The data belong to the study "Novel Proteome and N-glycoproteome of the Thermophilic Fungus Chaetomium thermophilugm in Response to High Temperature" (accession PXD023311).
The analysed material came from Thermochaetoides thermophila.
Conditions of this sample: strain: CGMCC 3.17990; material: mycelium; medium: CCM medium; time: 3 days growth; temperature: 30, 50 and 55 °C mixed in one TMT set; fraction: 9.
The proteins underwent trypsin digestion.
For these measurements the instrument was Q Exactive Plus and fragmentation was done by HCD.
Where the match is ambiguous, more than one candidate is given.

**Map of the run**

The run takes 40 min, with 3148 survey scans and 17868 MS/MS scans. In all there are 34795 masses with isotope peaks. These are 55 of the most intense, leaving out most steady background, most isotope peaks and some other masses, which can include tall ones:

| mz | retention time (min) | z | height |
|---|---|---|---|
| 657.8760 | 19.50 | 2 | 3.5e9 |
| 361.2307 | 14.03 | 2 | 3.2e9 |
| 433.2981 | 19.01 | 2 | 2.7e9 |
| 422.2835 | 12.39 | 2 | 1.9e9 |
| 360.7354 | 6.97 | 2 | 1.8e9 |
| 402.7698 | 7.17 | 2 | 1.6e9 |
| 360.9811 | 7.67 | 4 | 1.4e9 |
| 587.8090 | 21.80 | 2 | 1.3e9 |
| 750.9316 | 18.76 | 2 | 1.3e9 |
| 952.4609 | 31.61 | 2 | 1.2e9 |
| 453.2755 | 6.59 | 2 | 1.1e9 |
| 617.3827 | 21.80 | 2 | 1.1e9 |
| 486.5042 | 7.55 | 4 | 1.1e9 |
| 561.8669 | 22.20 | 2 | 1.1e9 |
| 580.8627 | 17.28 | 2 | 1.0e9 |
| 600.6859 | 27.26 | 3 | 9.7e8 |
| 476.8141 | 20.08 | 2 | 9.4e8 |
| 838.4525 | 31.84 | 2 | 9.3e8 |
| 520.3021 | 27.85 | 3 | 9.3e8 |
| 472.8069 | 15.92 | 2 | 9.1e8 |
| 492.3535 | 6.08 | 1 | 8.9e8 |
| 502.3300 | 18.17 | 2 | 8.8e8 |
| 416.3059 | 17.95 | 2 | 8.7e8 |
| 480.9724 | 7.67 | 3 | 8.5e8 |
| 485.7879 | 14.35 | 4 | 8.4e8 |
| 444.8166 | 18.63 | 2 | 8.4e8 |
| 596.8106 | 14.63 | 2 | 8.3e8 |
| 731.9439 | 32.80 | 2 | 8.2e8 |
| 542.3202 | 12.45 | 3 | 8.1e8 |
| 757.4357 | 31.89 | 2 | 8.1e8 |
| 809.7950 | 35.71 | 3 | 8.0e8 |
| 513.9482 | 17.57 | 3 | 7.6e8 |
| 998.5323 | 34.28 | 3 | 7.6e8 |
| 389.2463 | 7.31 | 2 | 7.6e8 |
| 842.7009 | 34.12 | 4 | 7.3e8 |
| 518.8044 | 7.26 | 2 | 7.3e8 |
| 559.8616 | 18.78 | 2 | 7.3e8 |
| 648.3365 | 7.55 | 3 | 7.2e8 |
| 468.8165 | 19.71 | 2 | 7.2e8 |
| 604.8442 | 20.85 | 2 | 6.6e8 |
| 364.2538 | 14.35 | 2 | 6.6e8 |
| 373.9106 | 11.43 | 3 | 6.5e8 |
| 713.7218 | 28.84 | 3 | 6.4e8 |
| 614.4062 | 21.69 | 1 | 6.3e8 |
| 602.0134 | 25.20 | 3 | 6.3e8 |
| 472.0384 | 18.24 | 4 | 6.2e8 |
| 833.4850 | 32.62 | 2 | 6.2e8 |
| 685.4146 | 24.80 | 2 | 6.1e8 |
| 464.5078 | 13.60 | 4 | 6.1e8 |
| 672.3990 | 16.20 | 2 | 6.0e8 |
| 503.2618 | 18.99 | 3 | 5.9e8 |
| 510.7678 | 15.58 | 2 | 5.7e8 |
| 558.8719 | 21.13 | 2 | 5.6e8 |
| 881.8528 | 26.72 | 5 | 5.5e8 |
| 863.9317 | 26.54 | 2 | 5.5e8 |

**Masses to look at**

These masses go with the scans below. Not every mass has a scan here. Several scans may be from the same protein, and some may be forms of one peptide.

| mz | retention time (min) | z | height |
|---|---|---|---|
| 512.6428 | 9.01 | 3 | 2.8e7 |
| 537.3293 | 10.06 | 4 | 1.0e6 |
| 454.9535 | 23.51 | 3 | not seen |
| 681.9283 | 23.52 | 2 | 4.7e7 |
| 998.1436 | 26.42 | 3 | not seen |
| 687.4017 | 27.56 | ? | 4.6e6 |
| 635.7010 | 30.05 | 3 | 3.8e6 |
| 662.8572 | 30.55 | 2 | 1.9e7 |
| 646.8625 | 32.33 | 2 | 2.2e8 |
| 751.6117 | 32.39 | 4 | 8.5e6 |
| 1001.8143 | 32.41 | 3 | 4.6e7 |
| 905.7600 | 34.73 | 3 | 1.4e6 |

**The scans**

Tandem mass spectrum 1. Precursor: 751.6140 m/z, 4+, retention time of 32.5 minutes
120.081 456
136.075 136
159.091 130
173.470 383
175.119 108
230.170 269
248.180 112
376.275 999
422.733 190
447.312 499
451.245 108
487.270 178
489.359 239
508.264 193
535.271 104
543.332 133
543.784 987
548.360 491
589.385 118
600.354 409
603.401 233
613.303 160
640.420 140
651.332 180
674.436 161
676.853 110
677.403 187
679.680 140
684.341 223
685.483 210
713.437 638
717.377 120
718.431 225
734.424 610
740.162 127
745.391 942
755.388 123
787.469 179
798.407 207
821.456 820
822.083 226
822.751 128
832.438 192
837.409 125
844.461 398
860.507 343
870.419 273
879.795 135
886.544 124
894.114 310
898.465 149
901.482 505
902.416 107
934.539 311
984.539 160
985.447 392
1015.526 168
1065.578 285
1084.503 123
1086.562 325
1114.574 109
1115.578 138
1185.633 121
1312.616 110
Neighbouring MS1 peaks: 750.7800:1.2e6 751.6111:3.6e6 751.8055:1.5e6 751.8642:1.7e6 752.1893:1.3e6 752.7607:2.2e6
Potential peptides:
* (+229.16)-QEILFM(+15.99)GPDENTADLVDWATEHAR (0.90)
From: NAD-specific glutamate dehydrogenase (CTHT_0027020, G0S6V6, Chaetomium thermophilum)
Annotated peaks:
120.081 456 immonium F
136.075 136 ?
159.091 130 immonium W
173.470 383 ?
175.119 108 y1
230.170 269 whole tag
248.180 112 ?
376.275 999 ?
422.733 190 ?
447.312 499 ?
451.245 108 ?
487.270 178 b2
489.359 239 ?
508.264 193 ?
535.271 104 ?
543.332 133 ?
543.784 987 ?
548.360 491 ?
589.385 118 ?
600.354 409 b3
603.401 233 ?
613.303 160 y5
640.420 140 ?
651.332 180 ?
674.436 161 ?
676.853 110 ?
677.403 187 ?
679.680 140 ?
684.341 223 y6
685.483 210 ?
713.437 638 b4
717.377 120 ?
718.431 225 ?
734.424 610 ?
740.162 127 ?
745.391 942 ?
755.388 123 ?
787.469 179 ?
798.407 207 ?
821.456 820 ?
822.083 226 ?
822.751 128 ?
832.438 192 ?
837.409 125 ?
844.461 398 ?
860.507 343 b5
870.419 273 y7
879.795 135 ?
886.544 124 ?
894.114 310 ?
898.465 149 ?
901.482 505 ?
902.416 107 ?
934.539 311 ?
984.539 160 ?
985.447 392 y8
1015.526 168 ?
1065.578 285 ?
1084.503 123 ?
1086.562 325 ?
1114.574 109 ?
1115.578 138 ?
1185.633 121 ?
1312.616 110 y11

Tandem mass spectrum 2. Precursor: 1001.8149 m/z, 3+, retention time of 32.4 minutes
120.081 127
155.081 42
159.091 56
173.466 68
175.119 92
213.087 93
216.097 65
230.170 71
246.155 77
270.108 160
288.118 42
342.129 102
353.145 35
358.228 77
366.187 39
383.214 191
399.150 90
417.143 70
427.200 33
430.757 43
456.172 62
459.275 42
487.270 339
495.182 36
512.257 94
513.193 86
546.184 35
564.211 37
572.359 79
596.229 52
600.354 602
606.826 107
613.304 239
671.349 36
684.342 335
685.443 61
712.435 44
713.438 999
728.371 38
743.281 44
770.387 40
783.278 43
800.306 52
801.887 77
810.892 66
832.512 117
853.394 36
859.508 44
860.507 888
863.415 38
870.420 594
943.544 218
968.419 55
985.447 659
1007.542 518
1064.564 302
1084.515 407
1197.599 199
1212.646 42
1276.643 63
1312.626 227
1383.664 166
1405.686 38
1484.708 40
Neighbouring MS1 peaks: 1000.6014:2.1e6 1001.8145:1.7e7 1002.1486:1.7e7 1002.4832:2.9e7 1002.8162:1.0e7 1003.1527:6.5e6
Same neutral mass as scan 1, at another charge and at about the same time. Recurring here: that scan's b4, b5, y1, y5, y6, y7, y8 and y11.
Potential peptides:
* (+229.16)-QEILFM(+15.99)GPDENTADLVDWATEHAR (0.99)
From: NAD-specific glutamate dehydrogenase (CTHT_0027020, G0S6V6, Chaetomium thermophilum)
Annotated peaks:
120.081 127 immonium F
155.081 42 internal GP
159.091 56 immonium W
173.466 68 ?
175.119 92 y1
213.087 93 internal PD
216.097 65 internal NT
230.170 71 whole tag
246.155 77 y2
270.108 160 internal GPD
288.118 42 internal TAD
342.129 102 internal PDE
353.145 35 ?
358.228 77 b1
366.187 39 y3-NH3
383.214 191 y3
399.150 90 internal GPDE
417.143 70 internal M(+15.99)GPD
427.200 33 y7-NH3++
430.757 43 ?
456.172 62 internal PDEN
459.275 42 a2
487.270 339 b2
495.182 36 ?
512.257 94 y4
513.193 86 ?
546.184 35 ?
564.211 37 ?
572.359 79 a3
596.229 52 ?
600.354 602 b3
606.826 107 ?
613.304 239 y5
671.349 36 ?
684.342 335 y6
685.443 61 a4
712.435 44 ?
713.438 999 b4
728.371 38 ?
743.281 44 ?
770.387 40 ?
783.278 43 ?
800.306 52 ?
801.887 77 ?
810.892 66 ?
832.512 117 a5
853.394 36 y7-NH3
859.508 44 ?
860.507 888 b5
863.415 38 ?
870.420 594 y7
943.544 218 b6-CH4SO
968.419 55 y8-NH3
985.447 659 y8
1007.542 518 b6
1064.564 302 b7
1084.515 407 y9
1197.599 199 y10
1212.646 42 b9-CH4SO
1276.643 63 b9
1312.626 227 y11
1383.664 166 y12
1405.686 38 b10
1484.708 40 y13

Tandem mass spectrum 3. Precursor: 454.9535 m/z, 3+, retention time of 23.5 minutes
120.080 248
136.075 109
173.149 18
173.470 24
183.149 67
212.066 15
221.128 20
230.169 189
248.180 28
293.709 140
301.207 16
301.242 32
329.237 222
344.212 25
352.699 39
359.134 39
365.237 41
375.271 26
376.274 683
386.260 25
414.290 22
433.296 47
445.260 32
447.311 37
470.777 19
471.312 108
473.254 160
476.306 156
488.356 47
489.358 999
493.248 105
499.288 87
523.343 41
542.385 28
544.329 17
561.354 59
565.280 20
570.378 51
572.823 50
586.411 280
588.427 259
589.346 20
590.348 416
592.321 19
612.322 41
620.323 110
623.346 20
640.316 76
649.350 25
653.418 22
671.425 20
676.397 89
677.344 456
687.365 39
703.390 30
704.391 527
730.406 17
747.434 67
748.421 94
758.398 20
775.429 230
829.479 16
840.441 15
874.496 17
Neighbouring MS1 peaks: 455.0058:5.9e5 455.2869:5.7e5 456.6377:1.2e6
Potential peptides:
* (+229.16)-VFNNAVLK(+229.16) (0.99)
From: NAD-specific glutamate dehydrogenase (CTHT_0027020, G0S6V6, Chaetomium thermophilum)
Annotated peaks:
120.080 248 immonium F
136.075 109 ?
173.149 18 ?
173.470 24 ?
183.149 67 ?
212.066 15 ?
221.128 20 ?
230.169 189 whole tag
248.180 28 ?
293.709 140 ?
301.207 16 ?
301.242 32 a1
329.237 222 b1
344.212 25 ?
352.699 39 ?
359.134 39 ?
365.237 41 ?
375.271 26 ?
376.274 683 y1
386.260 25 ?
414.290 22 ?
433.296 47 ?
445.260 32 ?
447.311 37 ?
470.777 19 ?
471.312 108 ?
473.254 160 ?
476.306 156 b2
488.356 47 ?
489.358 999 y2
493.248 105 ?
499.288 87 ?
523.343 41 ?
542.385 28 ?
544.329 17 ?
561.354 59 ?
565.280 20 ?
570.378 51 ?
572.823 50 ?
586.411 280 ?
588.427 259 y3
589.346 20 ?
590.348 416 b3
592.321 19 ?
612.322 41 ?
620.323 110 ?
623.346 20 ?
640.316 76 ?
649.350 25 ?
653.418 22 ?
671.425 20 ?
676.397 89 a4
677.344 456 ?
687.365 39 b4-NH3
703.390 30 ?
704.391 527 b4
730.406 17 ?
747.434 67 a5
748.421 94 ?
758.398 20 b5-NH3
775.429 230 b5
829.479 16 ?
840.441 15 ?
874.496 17 b6

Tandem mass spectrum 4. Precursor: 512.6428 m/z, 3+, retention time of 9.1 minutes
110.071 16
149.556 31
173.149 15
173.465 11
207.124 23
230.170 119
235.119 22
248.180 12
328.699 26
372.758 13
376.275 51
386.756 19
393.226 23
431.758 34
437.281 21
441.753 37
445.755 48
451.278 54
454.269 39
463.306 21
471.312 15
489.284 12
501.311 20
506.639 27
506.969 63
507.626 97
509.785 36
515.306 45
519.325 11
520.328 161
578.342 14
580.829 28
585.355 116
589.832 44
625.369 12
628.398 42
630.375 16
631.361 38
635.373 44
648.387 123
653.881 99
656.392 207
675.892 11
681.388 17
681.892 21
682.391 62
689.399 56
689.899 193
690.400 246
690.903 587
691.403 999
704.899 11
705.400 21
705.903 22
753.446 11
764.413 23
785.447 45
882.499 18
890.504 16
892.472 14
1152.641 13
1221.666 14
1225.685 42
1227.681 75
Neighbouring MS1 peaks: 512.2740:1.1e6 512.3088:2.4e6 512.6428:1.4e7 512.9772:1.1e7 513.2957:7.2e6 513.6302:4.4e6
Potential peptides:
* (+229.16)-GK(+229.16)QEQMK(+229.16) (0.90)
From: NAD-specific glutamate dehydrogenase (CTHT_0027020, G0S6V6, Chaetomium thermophilum)
Annotated peaks:
110.071 16 ?
149.556 31 ?
173.149 15 ?
173.465 11 ?
207.124 23 ?
230.170 119 whole tag
235.119 22 ?
248.180 12 ?
328.699 26 ?
372.758 13 ?
376.275 51 y1
386.756 19 b3++
393.226 23 ?
431.758 34 ?
437.281 21 ?
441.753 37 ?
445.755 48 ?
451.278 54 b4++
454.269 39 ?
463.306 21 ?
471.312 15 ?
489.284 12 ?
501.311 20 ?
506.639 27 precursor-H2O+++
506.969 63 precursor-NH3+++
507.626 97 ?
509.785 36 ?
515.306 45 b5++
519.325 11 ?
520.328 161 ?
578.342 14 ?
580.829 28 b6++
585.355 116 ?
589.832 44 ?
625.369 12 y6++
628.398 42 ?
630.375 16 ?
631.361 38 ?
635.373 44 y3
648.387 123 ?
653.881 99 ?
656.392 207 ?
675.892 11 ?
681.388 17 ?
681.892 21 ?
682.391 62 ?
689.399 56 ?
689.899 193 ?
690.400 246 ?
690.903 587 ?
691.403 999 ?
704.899 11 ?
705.400 21 ?
705.903 22 ?
753.446 11 ?
764.413 23 y4
785.447 45 ?
882.499 18 ?
890.504 16 ?
892.472 14 y5
1152.641 13 ?
1221.666 14 ?
1225.685 42 ?
1227.681 75 ?

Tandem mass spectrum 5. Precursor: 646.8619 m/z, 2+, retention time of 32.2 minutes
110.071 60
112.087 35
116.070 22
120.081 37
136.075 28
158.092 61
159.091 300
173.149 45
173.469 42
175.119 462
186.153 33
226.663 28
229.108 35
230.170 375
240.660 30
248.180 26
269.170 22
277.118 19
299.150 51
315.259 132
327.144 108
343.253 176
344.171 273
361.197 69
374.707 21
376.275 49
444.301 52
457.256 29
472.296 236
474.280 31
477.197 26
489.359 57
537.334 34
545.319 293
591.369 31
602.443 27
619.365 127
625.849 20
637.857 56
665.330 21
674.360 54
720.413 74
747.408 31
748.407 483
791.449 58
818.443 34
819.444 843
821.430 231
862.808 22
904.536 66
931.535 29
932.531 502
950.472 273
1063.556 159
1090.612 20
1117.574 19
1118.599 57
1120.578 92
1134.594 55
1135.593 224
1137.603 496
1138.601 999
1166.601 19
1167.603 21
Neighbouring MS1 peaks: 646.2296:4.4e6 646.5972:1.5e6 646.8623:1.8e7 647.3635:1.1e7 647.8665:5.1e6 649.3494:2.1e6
Potential peptides:
* (+229.16)-LEFEAIWR (0.99)
From: NAD-specific glutamate dehydrogenase (CTHT_0027020, G0S6V6, Chaetomium thermophilum)
Annotated peaks:
110.071 60 ?
112.087 35 immonium R-NH3
116.070 22 ?
120.081 37 immonium F
136.075 28 ?
158.092 61 y1-NH3
159.091 300 immonium W
173.149 45 ?
173.469 42 ?
175.119 462 y1
186.153 33 ?
226.663 28 ?
229.108 35 ?
230.170 375 whole tag
240.660 30 ?
248.180 26 ?
269.170 22 ?
277.118 19 internal EF
299.150 51 ?
315.259 132 a1
327.144 108 ?
343.253 176 b1
344.171 273 y2-NH3
361.197 69 y2
374.707 21 ?
376.275 49 ?
444.301 52 a2
457.256 29 y3-NH3
472.296 236 b2
474.280 31 y3
477.197 26 internal EFEA
489.359 57 ?
537.334 34 ?
545.319 293 y4
591.369 31 a3
602.443 27 ?
619.365 127 b3
625.849 20 ?
637.857 56 precursor-H2O++
665.330 21 ?
674.360 54 y5
720.413 74 a4
747.408 31 ?
748.407 483 b4
791.449 58 a5
818.443 34 ?
819.444 843 b5
821.430 231 y6
862.808 22 ?
904.536 66 a6
931.535 29 ?
932.531 502 b6
950.472 273 y7
1063.556 159 ?
1090.612 20 a7
1117.574 19 ?
1118.599 57 b7
1120.578 92 ?
1134.594 55 ?
1135.593 224 ?
1137.603 496 ?
1138.601 999 ?
1166.601 19 ?
1167.603 21 ?

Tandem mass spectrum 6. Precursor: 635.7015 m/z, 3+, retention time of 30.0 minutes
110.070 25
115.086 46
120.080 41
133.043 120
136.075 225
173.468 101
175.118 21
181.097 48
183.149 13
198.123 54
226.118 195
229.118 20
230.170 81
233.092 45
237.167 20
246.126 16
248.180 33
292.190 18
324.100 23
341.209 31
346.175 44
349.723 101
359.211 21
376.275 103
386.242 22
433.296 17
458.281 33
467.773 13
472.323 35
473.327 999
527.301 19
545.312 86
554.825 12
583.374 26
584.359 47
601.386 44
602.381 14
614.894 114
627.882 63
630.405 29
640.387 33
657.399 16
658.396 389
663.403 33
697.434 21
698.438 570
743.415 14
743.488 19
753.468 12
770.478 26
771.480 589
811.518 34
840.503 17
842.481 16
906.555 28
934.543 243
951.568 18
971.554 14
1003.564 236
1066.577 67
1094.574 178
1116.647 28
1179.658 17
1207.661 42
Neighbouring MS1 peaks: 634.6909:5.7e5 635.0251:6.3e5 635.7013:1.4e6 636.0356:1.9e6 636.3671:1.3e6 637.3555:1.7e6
Potential peptides:
* (+229.16)-EVSLLYC(+57.02)LPQPK(+229.16) (0.99)
From: NAD-specific glutamate dehydrogenase (CTHT_0027020, G0S6V6, Chaetomium thermophilum)
Annotated peaks:
110.070 25 ?
115.086 46 ?
120.080 41 ?
133.043 120 immonium C(cam)
136.075 225 immonium Y
173.468 101 ?
175.118 21 ?
181.097 48 ?
183.149 13 ?
198.123 54 internal PQ-CO
226.118 195 internal PQ
229.118 20 ?
230.170 81 whole tag
233.092 45 ?
237.167 20 y2++
246.126 16 ?
248.180 33 ?
292.190 18 ?
324.100 23 internal YC(+57.02)
341.209 31 y4-NH3++
346.175 44 ?
349.723 101 y4++
359.211 21 b1
376.275 103 y1
386.242 22 ?
433.296 17 ?
458.281 33 b2
467.773 13 ?
472.323 35 ?
473.327 999 y2
527.301 19 b3-H2O
545.312 86 b3
554.825 12 ?
583.374 26 y3-H2O
584.359 47 y3-NH3
601.386 44 y3
602.381 14 ?
614.894 114 ?
627.882 63 ?
630.405 29 a4
640.387 33 b4-H2O
657.399 16 ?
658.396 389 b4
663.403 33 ?
697.434 21 ?
698.438 570 y4
743.415 14 ?
743.488 19 a5
753.468 12 b5-H2O
770.478 26 ?
771.480 589 b5
811.518 34 y5
840.503 17 ?
842.481 16 ?
906.555 28 ?
934.543 243 b6
951.568 18 ?
971.554 14 y6
1003.564 236 ?
1066.577 67 a7
1094.574 178 b7
1116.647 28 ?
1179.658 17 a8
1207.661 42 b8

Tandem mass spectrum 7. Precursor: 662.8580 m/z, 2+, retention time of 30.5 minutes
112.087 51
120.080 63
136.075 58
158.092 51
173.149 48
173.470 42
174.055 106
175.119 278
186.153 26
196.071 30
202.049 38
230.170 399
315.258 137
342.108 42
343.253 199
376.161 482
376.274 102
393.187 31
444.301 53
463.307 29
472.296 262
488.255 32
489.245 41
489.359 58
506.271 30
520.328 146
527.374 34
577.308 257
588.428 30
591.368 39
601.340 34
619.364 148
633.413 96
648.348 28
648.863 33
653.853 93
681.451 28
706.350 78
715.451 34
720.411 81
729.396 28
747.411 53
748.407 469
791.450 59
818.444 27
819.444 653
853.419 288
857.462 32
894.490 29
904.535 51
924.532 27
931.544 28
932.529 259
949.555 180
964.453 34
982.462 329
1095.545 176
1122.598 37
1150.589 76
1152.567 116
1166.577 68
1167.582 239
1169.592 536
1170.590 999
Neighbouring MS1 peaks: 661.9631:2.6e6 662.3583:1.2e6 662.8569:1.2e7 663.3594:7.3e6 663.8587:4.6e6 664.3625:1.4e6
Compared with scan 5, the neutral mass is about 31.99 Da heavier. Recurring here: that scan's b1, b2, b3, b4, b5, b6 and y1. Shifted by that mass: that scan's b7 to 1150.589, y2 to 393.187, y3 to 506.271, y4 to 577.308, y5 to 706.350.
Potential peptides:
* (+229.16)-LEFEAIW(+31.99)R (0.90)
From: NAD-specific glutamate dehydrogenase (CTHT_0027020, G0S6V6, Chaetomium thermophilum)
Annotated peaks:
112.087 51 immonium R-NH3
120.080 63 immonium F
136.075 58 ?
158.092 51 y1-NH3
173.149 48 ?
173.470 42 ?
174.055 106 ?
175.119 278 y1
186.153 26 ?
196.071 30 ?
202.049 38 ?
230.170 399 whole tag
315.258 137 a1
342.108 42 ?
343.253 199 b1
376.161 482 y2-NH3
376.274 102 ?
393.187 31 y2
444.301 53 a2
463.307 29 ?
472.296 262 b2
488.255 32 ?
489.245 41 y3-NH3
489.359 58 ?
506.271 30 y3
520.328 146 ?
527.374 34 ?
577.308 257 y4
588.428 30 ?
591.368 39 a3
601.340 34 ?
619.364 148 b3
633.413 96 ?
648.348 28 ?
648.863 33 ?
653.853 93 precursor-H2O++
681.451 28 ?
706.350 78 y5
715.451 34 ?
720.411 81 a4
729.396 28 ?
747.411 53 ?
748.407 469 b4
791.450 59 a5
818.444 27 ?
819.444 653 b5
853.419 288 y6
857.462 32 ?
894.490 29 ?
904.535 51 a6
924.532 27 ?
931.544 28 ?
932.529 259 b6
949.555 180 ?
964.453 34 y7-H2O
982.462 329 y7
1095.545 176 ?
1122.598 37 a7
1150.589 76 b7
1152.567 116 ?
1166.577 68 ?
1167.582 239 ?
1169.592 536 ?
1170.590 999 ?

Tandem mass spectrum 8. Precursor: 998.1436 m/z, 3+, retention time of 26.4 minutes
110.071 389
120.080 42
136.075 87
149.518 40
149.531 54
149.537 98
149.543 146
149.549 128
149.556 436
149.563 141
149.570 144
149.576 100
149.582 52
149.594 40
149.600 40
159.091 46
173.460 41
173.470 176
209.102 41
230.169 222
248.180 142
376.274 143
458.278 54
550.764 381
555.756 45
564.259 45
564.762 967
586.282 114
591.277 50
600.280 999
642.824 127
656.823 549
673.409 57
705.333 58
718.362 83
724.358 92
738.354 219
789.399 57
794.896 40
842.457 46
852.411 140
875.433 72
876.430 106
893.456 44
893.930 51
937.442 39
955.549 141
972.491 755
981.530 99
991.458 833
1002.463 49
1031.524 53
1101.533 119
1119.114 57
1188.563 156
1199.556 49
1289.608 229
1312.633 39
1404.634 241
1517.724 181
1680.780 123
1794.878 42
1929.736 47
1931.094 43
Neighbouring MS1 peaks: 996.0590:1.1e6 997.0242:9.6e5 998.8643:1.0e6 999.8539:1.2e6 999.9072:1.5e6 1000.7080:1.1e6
Potential peptides:
* (+229.16)-LDMEASDHAIYIDTSEPGISAMSGPR (0.99)
From: NAD-specific glutamate dehydrogenase (CTHT_0027020, G0S6V6, Chaetomium thermophilum)
Annotated peaks:
110.071 389 immonium H
120.080 42 ?
136.075 87 immonium Y
149.518 40 ?
149.531 54 ?
149.537 98 ?
149.543 146 ?
149.549 128 ?
149.556 436 ?
149.563 141 ?
149.570 144 ?
149.576 100 ?
149.582 52 ?
149.594 40 ?
149.600 40 ?
159.091 46 ?
173.460 41 ?
173.470 176 ?
209.102 41 internal HA
230.169 222 whole tag
248.180 142 ?
376.274 143 ?
458.278 54 b2
550.764 381 ?
555.756 45 b8-H2O++
564.259 45 ?
564.762 967 b8++
586.282 114 ?
591.277 50 b9-H2O++
600.280 999 b9++
642.824 127 ?
656.823 549 b10++
673.409 57 ?
705.333 58 y7
718.362 83 b4
724.358 92 ?
738.354 219 b11++
789.399 57 b5
794.896 40 b12++
842.457 46 ?
852.411 140 b13++
875.433 72 y9
876.430 106 b6
893.456 44 ?
893.930 51 b14-H2O++
937.442 39 b15-H2O++
955.549 141 ?
972.491 755 y10
981.530 99 ?
991.458 833 b7
1002.463 49 ?
1031.524 53 ?
1101.533 119 y11
1119.114 57 ?
1188.563 156 y12
1199.556 49 b9
1289.608 229 y13
1312.633 39 b10
1404.634 241 y14
1517.724 181 y15
1680.780 123 y16
1794.878 42 ?
1929.736 47 ?
1931.094 43 ?

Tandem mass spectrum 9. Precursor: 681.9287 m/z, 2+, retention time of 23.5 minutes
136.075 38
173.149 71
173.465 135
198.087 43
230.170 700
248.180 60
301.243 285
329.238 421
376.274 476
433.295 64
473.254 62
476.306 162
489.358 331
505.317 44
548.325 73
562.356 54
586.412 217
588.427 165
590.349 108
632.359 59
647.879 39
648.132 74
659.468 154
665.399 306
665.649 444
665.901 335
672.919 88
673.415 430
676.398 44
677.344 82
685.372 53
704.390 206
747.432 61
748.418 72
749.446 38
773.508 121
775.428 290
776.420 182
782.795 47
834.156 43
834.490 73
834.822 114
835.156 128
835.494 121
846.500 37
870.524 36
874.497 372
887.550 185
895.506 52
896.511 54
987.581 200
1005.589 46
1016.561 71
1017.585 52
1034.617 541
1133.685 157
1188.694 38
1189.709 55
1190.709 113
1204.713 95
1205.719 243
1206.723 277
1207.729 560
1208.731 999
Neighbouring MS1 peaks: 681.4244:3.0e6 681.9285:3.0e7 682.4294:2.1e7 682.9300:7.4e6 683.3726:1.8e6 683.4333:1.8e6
The same neutral mass as scan 3, in a different charge state and at about the same time. Shared peaks include that scan's b2, b3, b4, b5, b6, y1, y2 and y3.
Potential peptides:
* (+229.16)-VFNNAVLK(+229.16) (0.99)
From: NAD-specific glutamate dehydrogenase (CTHT_0027020, G0S6V6, Chaetomium thermophilum)
Annotated peaks:
136.075 38 ?
173.149 71 ?
173.465 135 ?
198.087 43 ?
230.170 700 whole tag
248.180 60 ?
301.243 285 a1
329.238 421 b1
376.274 476 y1
433.295 64 ?
473.254 62 ?
476.306 162 b2
489.358 331 y2
505.317 44 ?
548.325 73 ?
562.356 54 a3
586.412 217 ?
588.427 165 y3
590.349 108 b3
632.359 59 ?
647.879 39 ?
648.132 74 ?
659.468 154 y4
665.399 306 ?
665.649 444 ?
665.901 335 ?
672.919 88 precursor-H2O++
673.415 430 precursor-NH3++
676.398 44 a4
677.344 82 ?
685.372 53 ?
704.390 206 b4
747.432 61 a5
748.418 72 ?
749.446 38 ?
773.508 121 y5
775.428 290 b5
776.420 182 ?
782.795 47 ?
834.156 43 ?
834.490 73 ?
834.822 114 ?
835.156 128 ?
835.494 121 ?
846.500 37 a6
870.524 36 y6-NH3
874.497 372 b6
887.550 185 y6
895.506 52 ?
896.511 54 ?
987.581 200 b7
1005.589 46 ?
1016.561 71 ?
1017.585 52 y7-NH3
1034.617 541 y7
1133.685 157 ?
1188.694 38 ?
1189.709 55 ?
1190.709 113 ?
1204.713 95 ?
1205.719 243 ?
1206.723 277 ?
1207.729 560 ?
1208.731 999 ?

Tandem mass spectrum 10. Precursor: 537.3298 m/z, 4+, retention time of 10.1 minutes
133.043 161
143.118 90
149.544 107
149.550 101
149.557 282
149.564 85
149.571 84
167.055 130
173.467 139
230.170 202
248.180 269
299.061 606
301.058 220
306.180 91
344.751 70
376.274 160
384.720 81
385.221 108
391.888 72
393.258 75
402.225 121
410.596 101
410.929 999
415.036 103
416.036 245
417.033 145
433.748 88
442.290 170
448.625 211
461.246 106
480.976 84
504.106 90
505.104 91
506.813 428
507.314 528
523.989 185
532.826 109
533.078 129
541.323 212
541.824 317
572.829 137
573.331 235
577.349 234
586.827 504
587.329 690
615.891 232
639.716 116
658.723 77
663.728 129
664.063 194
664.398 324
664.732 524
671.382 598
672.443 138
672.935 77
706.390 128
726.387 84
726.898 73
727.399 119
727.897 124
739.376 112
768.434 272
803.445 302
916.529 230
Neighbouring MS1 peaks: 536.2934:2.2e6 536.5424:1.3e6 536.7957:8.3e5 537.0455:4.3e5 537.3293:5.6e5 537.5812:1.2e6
Potential peptides:
* (+229.16)-K(+229.16)NK(+229.16)D(+57.02)IPEGGSK(+229.16) (0.60)
From: NAD-specific glutamate dehydrogenase (CTHT_0027020, G0S6V6, Chaetomium thermophilum), if the peptide is right
Annotated peaks:
133.043 161 ?
143.118 90 ?
149.544 107 ?
149.550 101 ?
149.557 282 ?
149.564 85 ?
149.571 84 ?
167.055 130 ?
173.467 139 ?
230.170 202 whole tag
248.180 269 ?
299.061 606 ?
301.058 220 ?
306.180 91 ?
344.751 70 ?
376.274 160 y1
384.720 81 ?
385.221 108 ?
391.888 72 ?
393.258 75 ?
402.225 121 y6++
410.596 101 ?
410.929 999 b4+++
415.036 103 ?
416.036 245 ?
417.033 145 ?
433.748 88 ?
442.290 170 ?
448.625 211 b5+++
461.246 106 ?
480.976 84 b6+++
504.106 90 ?
505.104 91 ?
506.813 428 ?
507.314 528 ?
523.989 185 b7+++
532.826 109 precursor-H2O++++
533.078 129 precursor-H2O++++ isotope
541.323 212 ?
541.824 317 ?
572.829 137 ?
573.331 235 ?
577.349 234 y4
586.827 504 ?
587.329 690 ?
615.891 232 b4++
639.716 116 ?
658.723 77 ?
663.728 129 ?
664.063 194 ?
664.398 324 ?
664.732 524 ?
671.382 598 ?
672.443 138 ?
672.935 77 ?
706.390 128 y5
726.387 84 ?
726.898 73 ?
727.399 119 ?
727.897 124 ?
739.376 112 ?
768.434 272 ?
803.445 302 y6
916.529 230 y7

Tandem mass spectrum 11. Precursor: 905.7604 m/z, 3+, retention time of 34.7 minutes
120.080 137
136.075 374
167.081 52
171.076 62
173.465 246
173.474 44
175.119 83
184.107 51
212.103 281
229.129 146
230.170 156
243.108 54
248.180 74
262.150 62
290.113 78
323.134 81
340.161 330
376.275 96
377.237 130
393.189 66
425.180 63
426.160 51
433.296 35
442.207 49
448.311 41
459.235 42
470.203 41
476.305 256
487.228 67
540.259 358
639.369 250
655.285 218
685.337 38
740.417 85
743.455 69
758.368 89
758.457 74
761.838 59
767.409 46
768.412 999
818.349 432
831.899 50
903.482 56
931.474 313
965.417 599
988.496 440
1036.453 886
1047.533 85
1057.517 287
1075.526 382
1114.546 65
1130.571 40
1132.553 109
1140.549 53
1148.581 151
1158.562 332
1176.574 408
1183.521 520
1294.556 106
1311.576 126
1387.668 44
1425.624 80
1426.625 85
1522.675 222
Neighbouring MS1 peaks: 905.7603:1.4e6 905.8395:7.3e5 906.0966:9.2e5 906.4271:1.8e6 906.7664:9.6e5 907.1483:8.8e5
Potential peptides:
* (+229.16)-FVYEYGSTP(+15.99)NQFAFYDFMSR isolated at M+1 (0.90)
From: NAD-specific glutamate dehydrogenase (CTHT_0027020, G0S6V6, Chaetomium thermophilum)
Annotated peaks:
120.080 137 immonium F
136.075 374 immonium Y
167.081 52 ?
171.076 62 ?
173.465 246 ?
173.474 44 ?
175.119 83 y1
184.107 51 ?
212.103 281 ?
229.129 146 ?
230.170 156 whole tag
243.108 54 internal NQ
248.180 74 ?
262.150 62 y2
290.113 78 ?
323.134 81 ?
340.161 330 ?
376.275 96 ?
377.237 130 b1
393.189 66 y3
425.180 63 ?
426.160 51 ?
433.296 35 ?
442.207 49 ?
448.311 41 a2
459.235 42 ?
470.203 41 ?
476.305 256 b2
487.228 67 ?
540.259 358 y4
639.369 250 b3
655.285 218 y5
685.337 38 ?
740.417 85 a4
743.455 69 ?
758.368 89 ?
758.457 74 ?
761.838 59 ?
767.409 46 ?
768.412 999 b4
818.349 432 y6
831.899 50 ?
903.482 56 a5
931.474 313 b5
965.417 599 y7
988.496 440 b6
1036.453 886 y8
1047.533 85 a7
1057.517 287 b7-H2O
1075.526 382 b7
1114.546 65 ?
1130.571 40 ?
1132.553 109 ?
1140.549 53 ?
1148.581 151 a8
1158.562 332 b8-H2O
1176.574 408 b8
1183.521 520 y9
1294.556 106 y10-NH3
1311.576 126 y10
1387.668 44 ?
1425.624 80 y11
1426.625 85 y11 isotope
1522.675 222 ?

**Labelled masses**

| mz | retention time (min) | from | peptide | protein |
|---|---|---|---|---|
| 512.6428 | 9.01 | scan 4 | (+229.16)-GK(+229.16)QEQMK(+229.16) | NAD-specific glutamate dehydrogenase (G0S6V6) |
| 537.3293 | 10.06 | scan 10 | (+229.16)-K(+229.16)NK(+229.16)D(+57.02)IPEGGSK(+229.16) (uncertain) | NAD-specific glutamate dehydrogenase (G0S6V6), if the peptide is right |
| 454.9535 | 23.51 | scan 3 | (+229.16)-VFNNAVLK(+229.16) | NAD-specific glutamate dehydrogenase (G0S6V6) |
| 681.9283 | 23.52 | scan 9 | (+229.16)-VFNNAVLK(+229.16) | NAD-specific glutamate dehydrogenase (G0S6V6) |
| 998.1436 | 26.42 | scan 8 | (+229.16)-LDMEASDHAIYIDTSEPGISAMSGPR | NAD-specific glutamate dehydrogenase (G0S6V6) |
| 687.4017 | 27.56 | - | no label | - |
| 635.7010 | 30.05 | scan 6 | (+229.16)-EVSLLYC(+57.02)LPQPK(+229.16) | NAD-specific glutamate dehydrogenase (G0S6V6) |
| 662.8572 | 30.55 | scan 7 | (+229.16)-LEFEAIW(+31.99)R | NAD-specific glutamate dehydrogenase (G0S6V6) |
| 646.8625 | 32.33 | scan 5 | (+229.16)-LEFEAIWR | NAD-specific glutamate dehydrogenase (G0S6V6) |
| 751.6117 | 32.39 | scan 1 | (+229.16)-QEILFM(+15.99)GPDENTADLVDWATEHAR | NAD-specific glutamate dehydrogenase (G0S6V6) |
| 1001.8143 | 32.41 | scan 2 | (+229.16)-QEILFM(+15.99)GPDENTADLVDWATEHAR | NAD-specific glutamate dehydrogenase (G0S6V6) |
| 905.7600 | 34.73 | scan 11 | (+229.16)-FVYEYGSTP(+15.99)NQFAFYDFMSR isolated at M+1 | NAD-specific glutamate dehydrogenase (G0S6V6) |

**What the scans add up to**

- Scans 1, 2, 3, 4, 5, 6, 7, 8, 9 and 11: 7 peptides of NAD-specific glutamate dehydrogenase (CTHT_0027020, G0S6V6, Chaetomium thermophilum). These scans cover residues 111-117, 186-211, 390-401, 542-549, 693-716, 987-994 and 1075-1094 of its 1103 residues. Scan 10 may belong here too.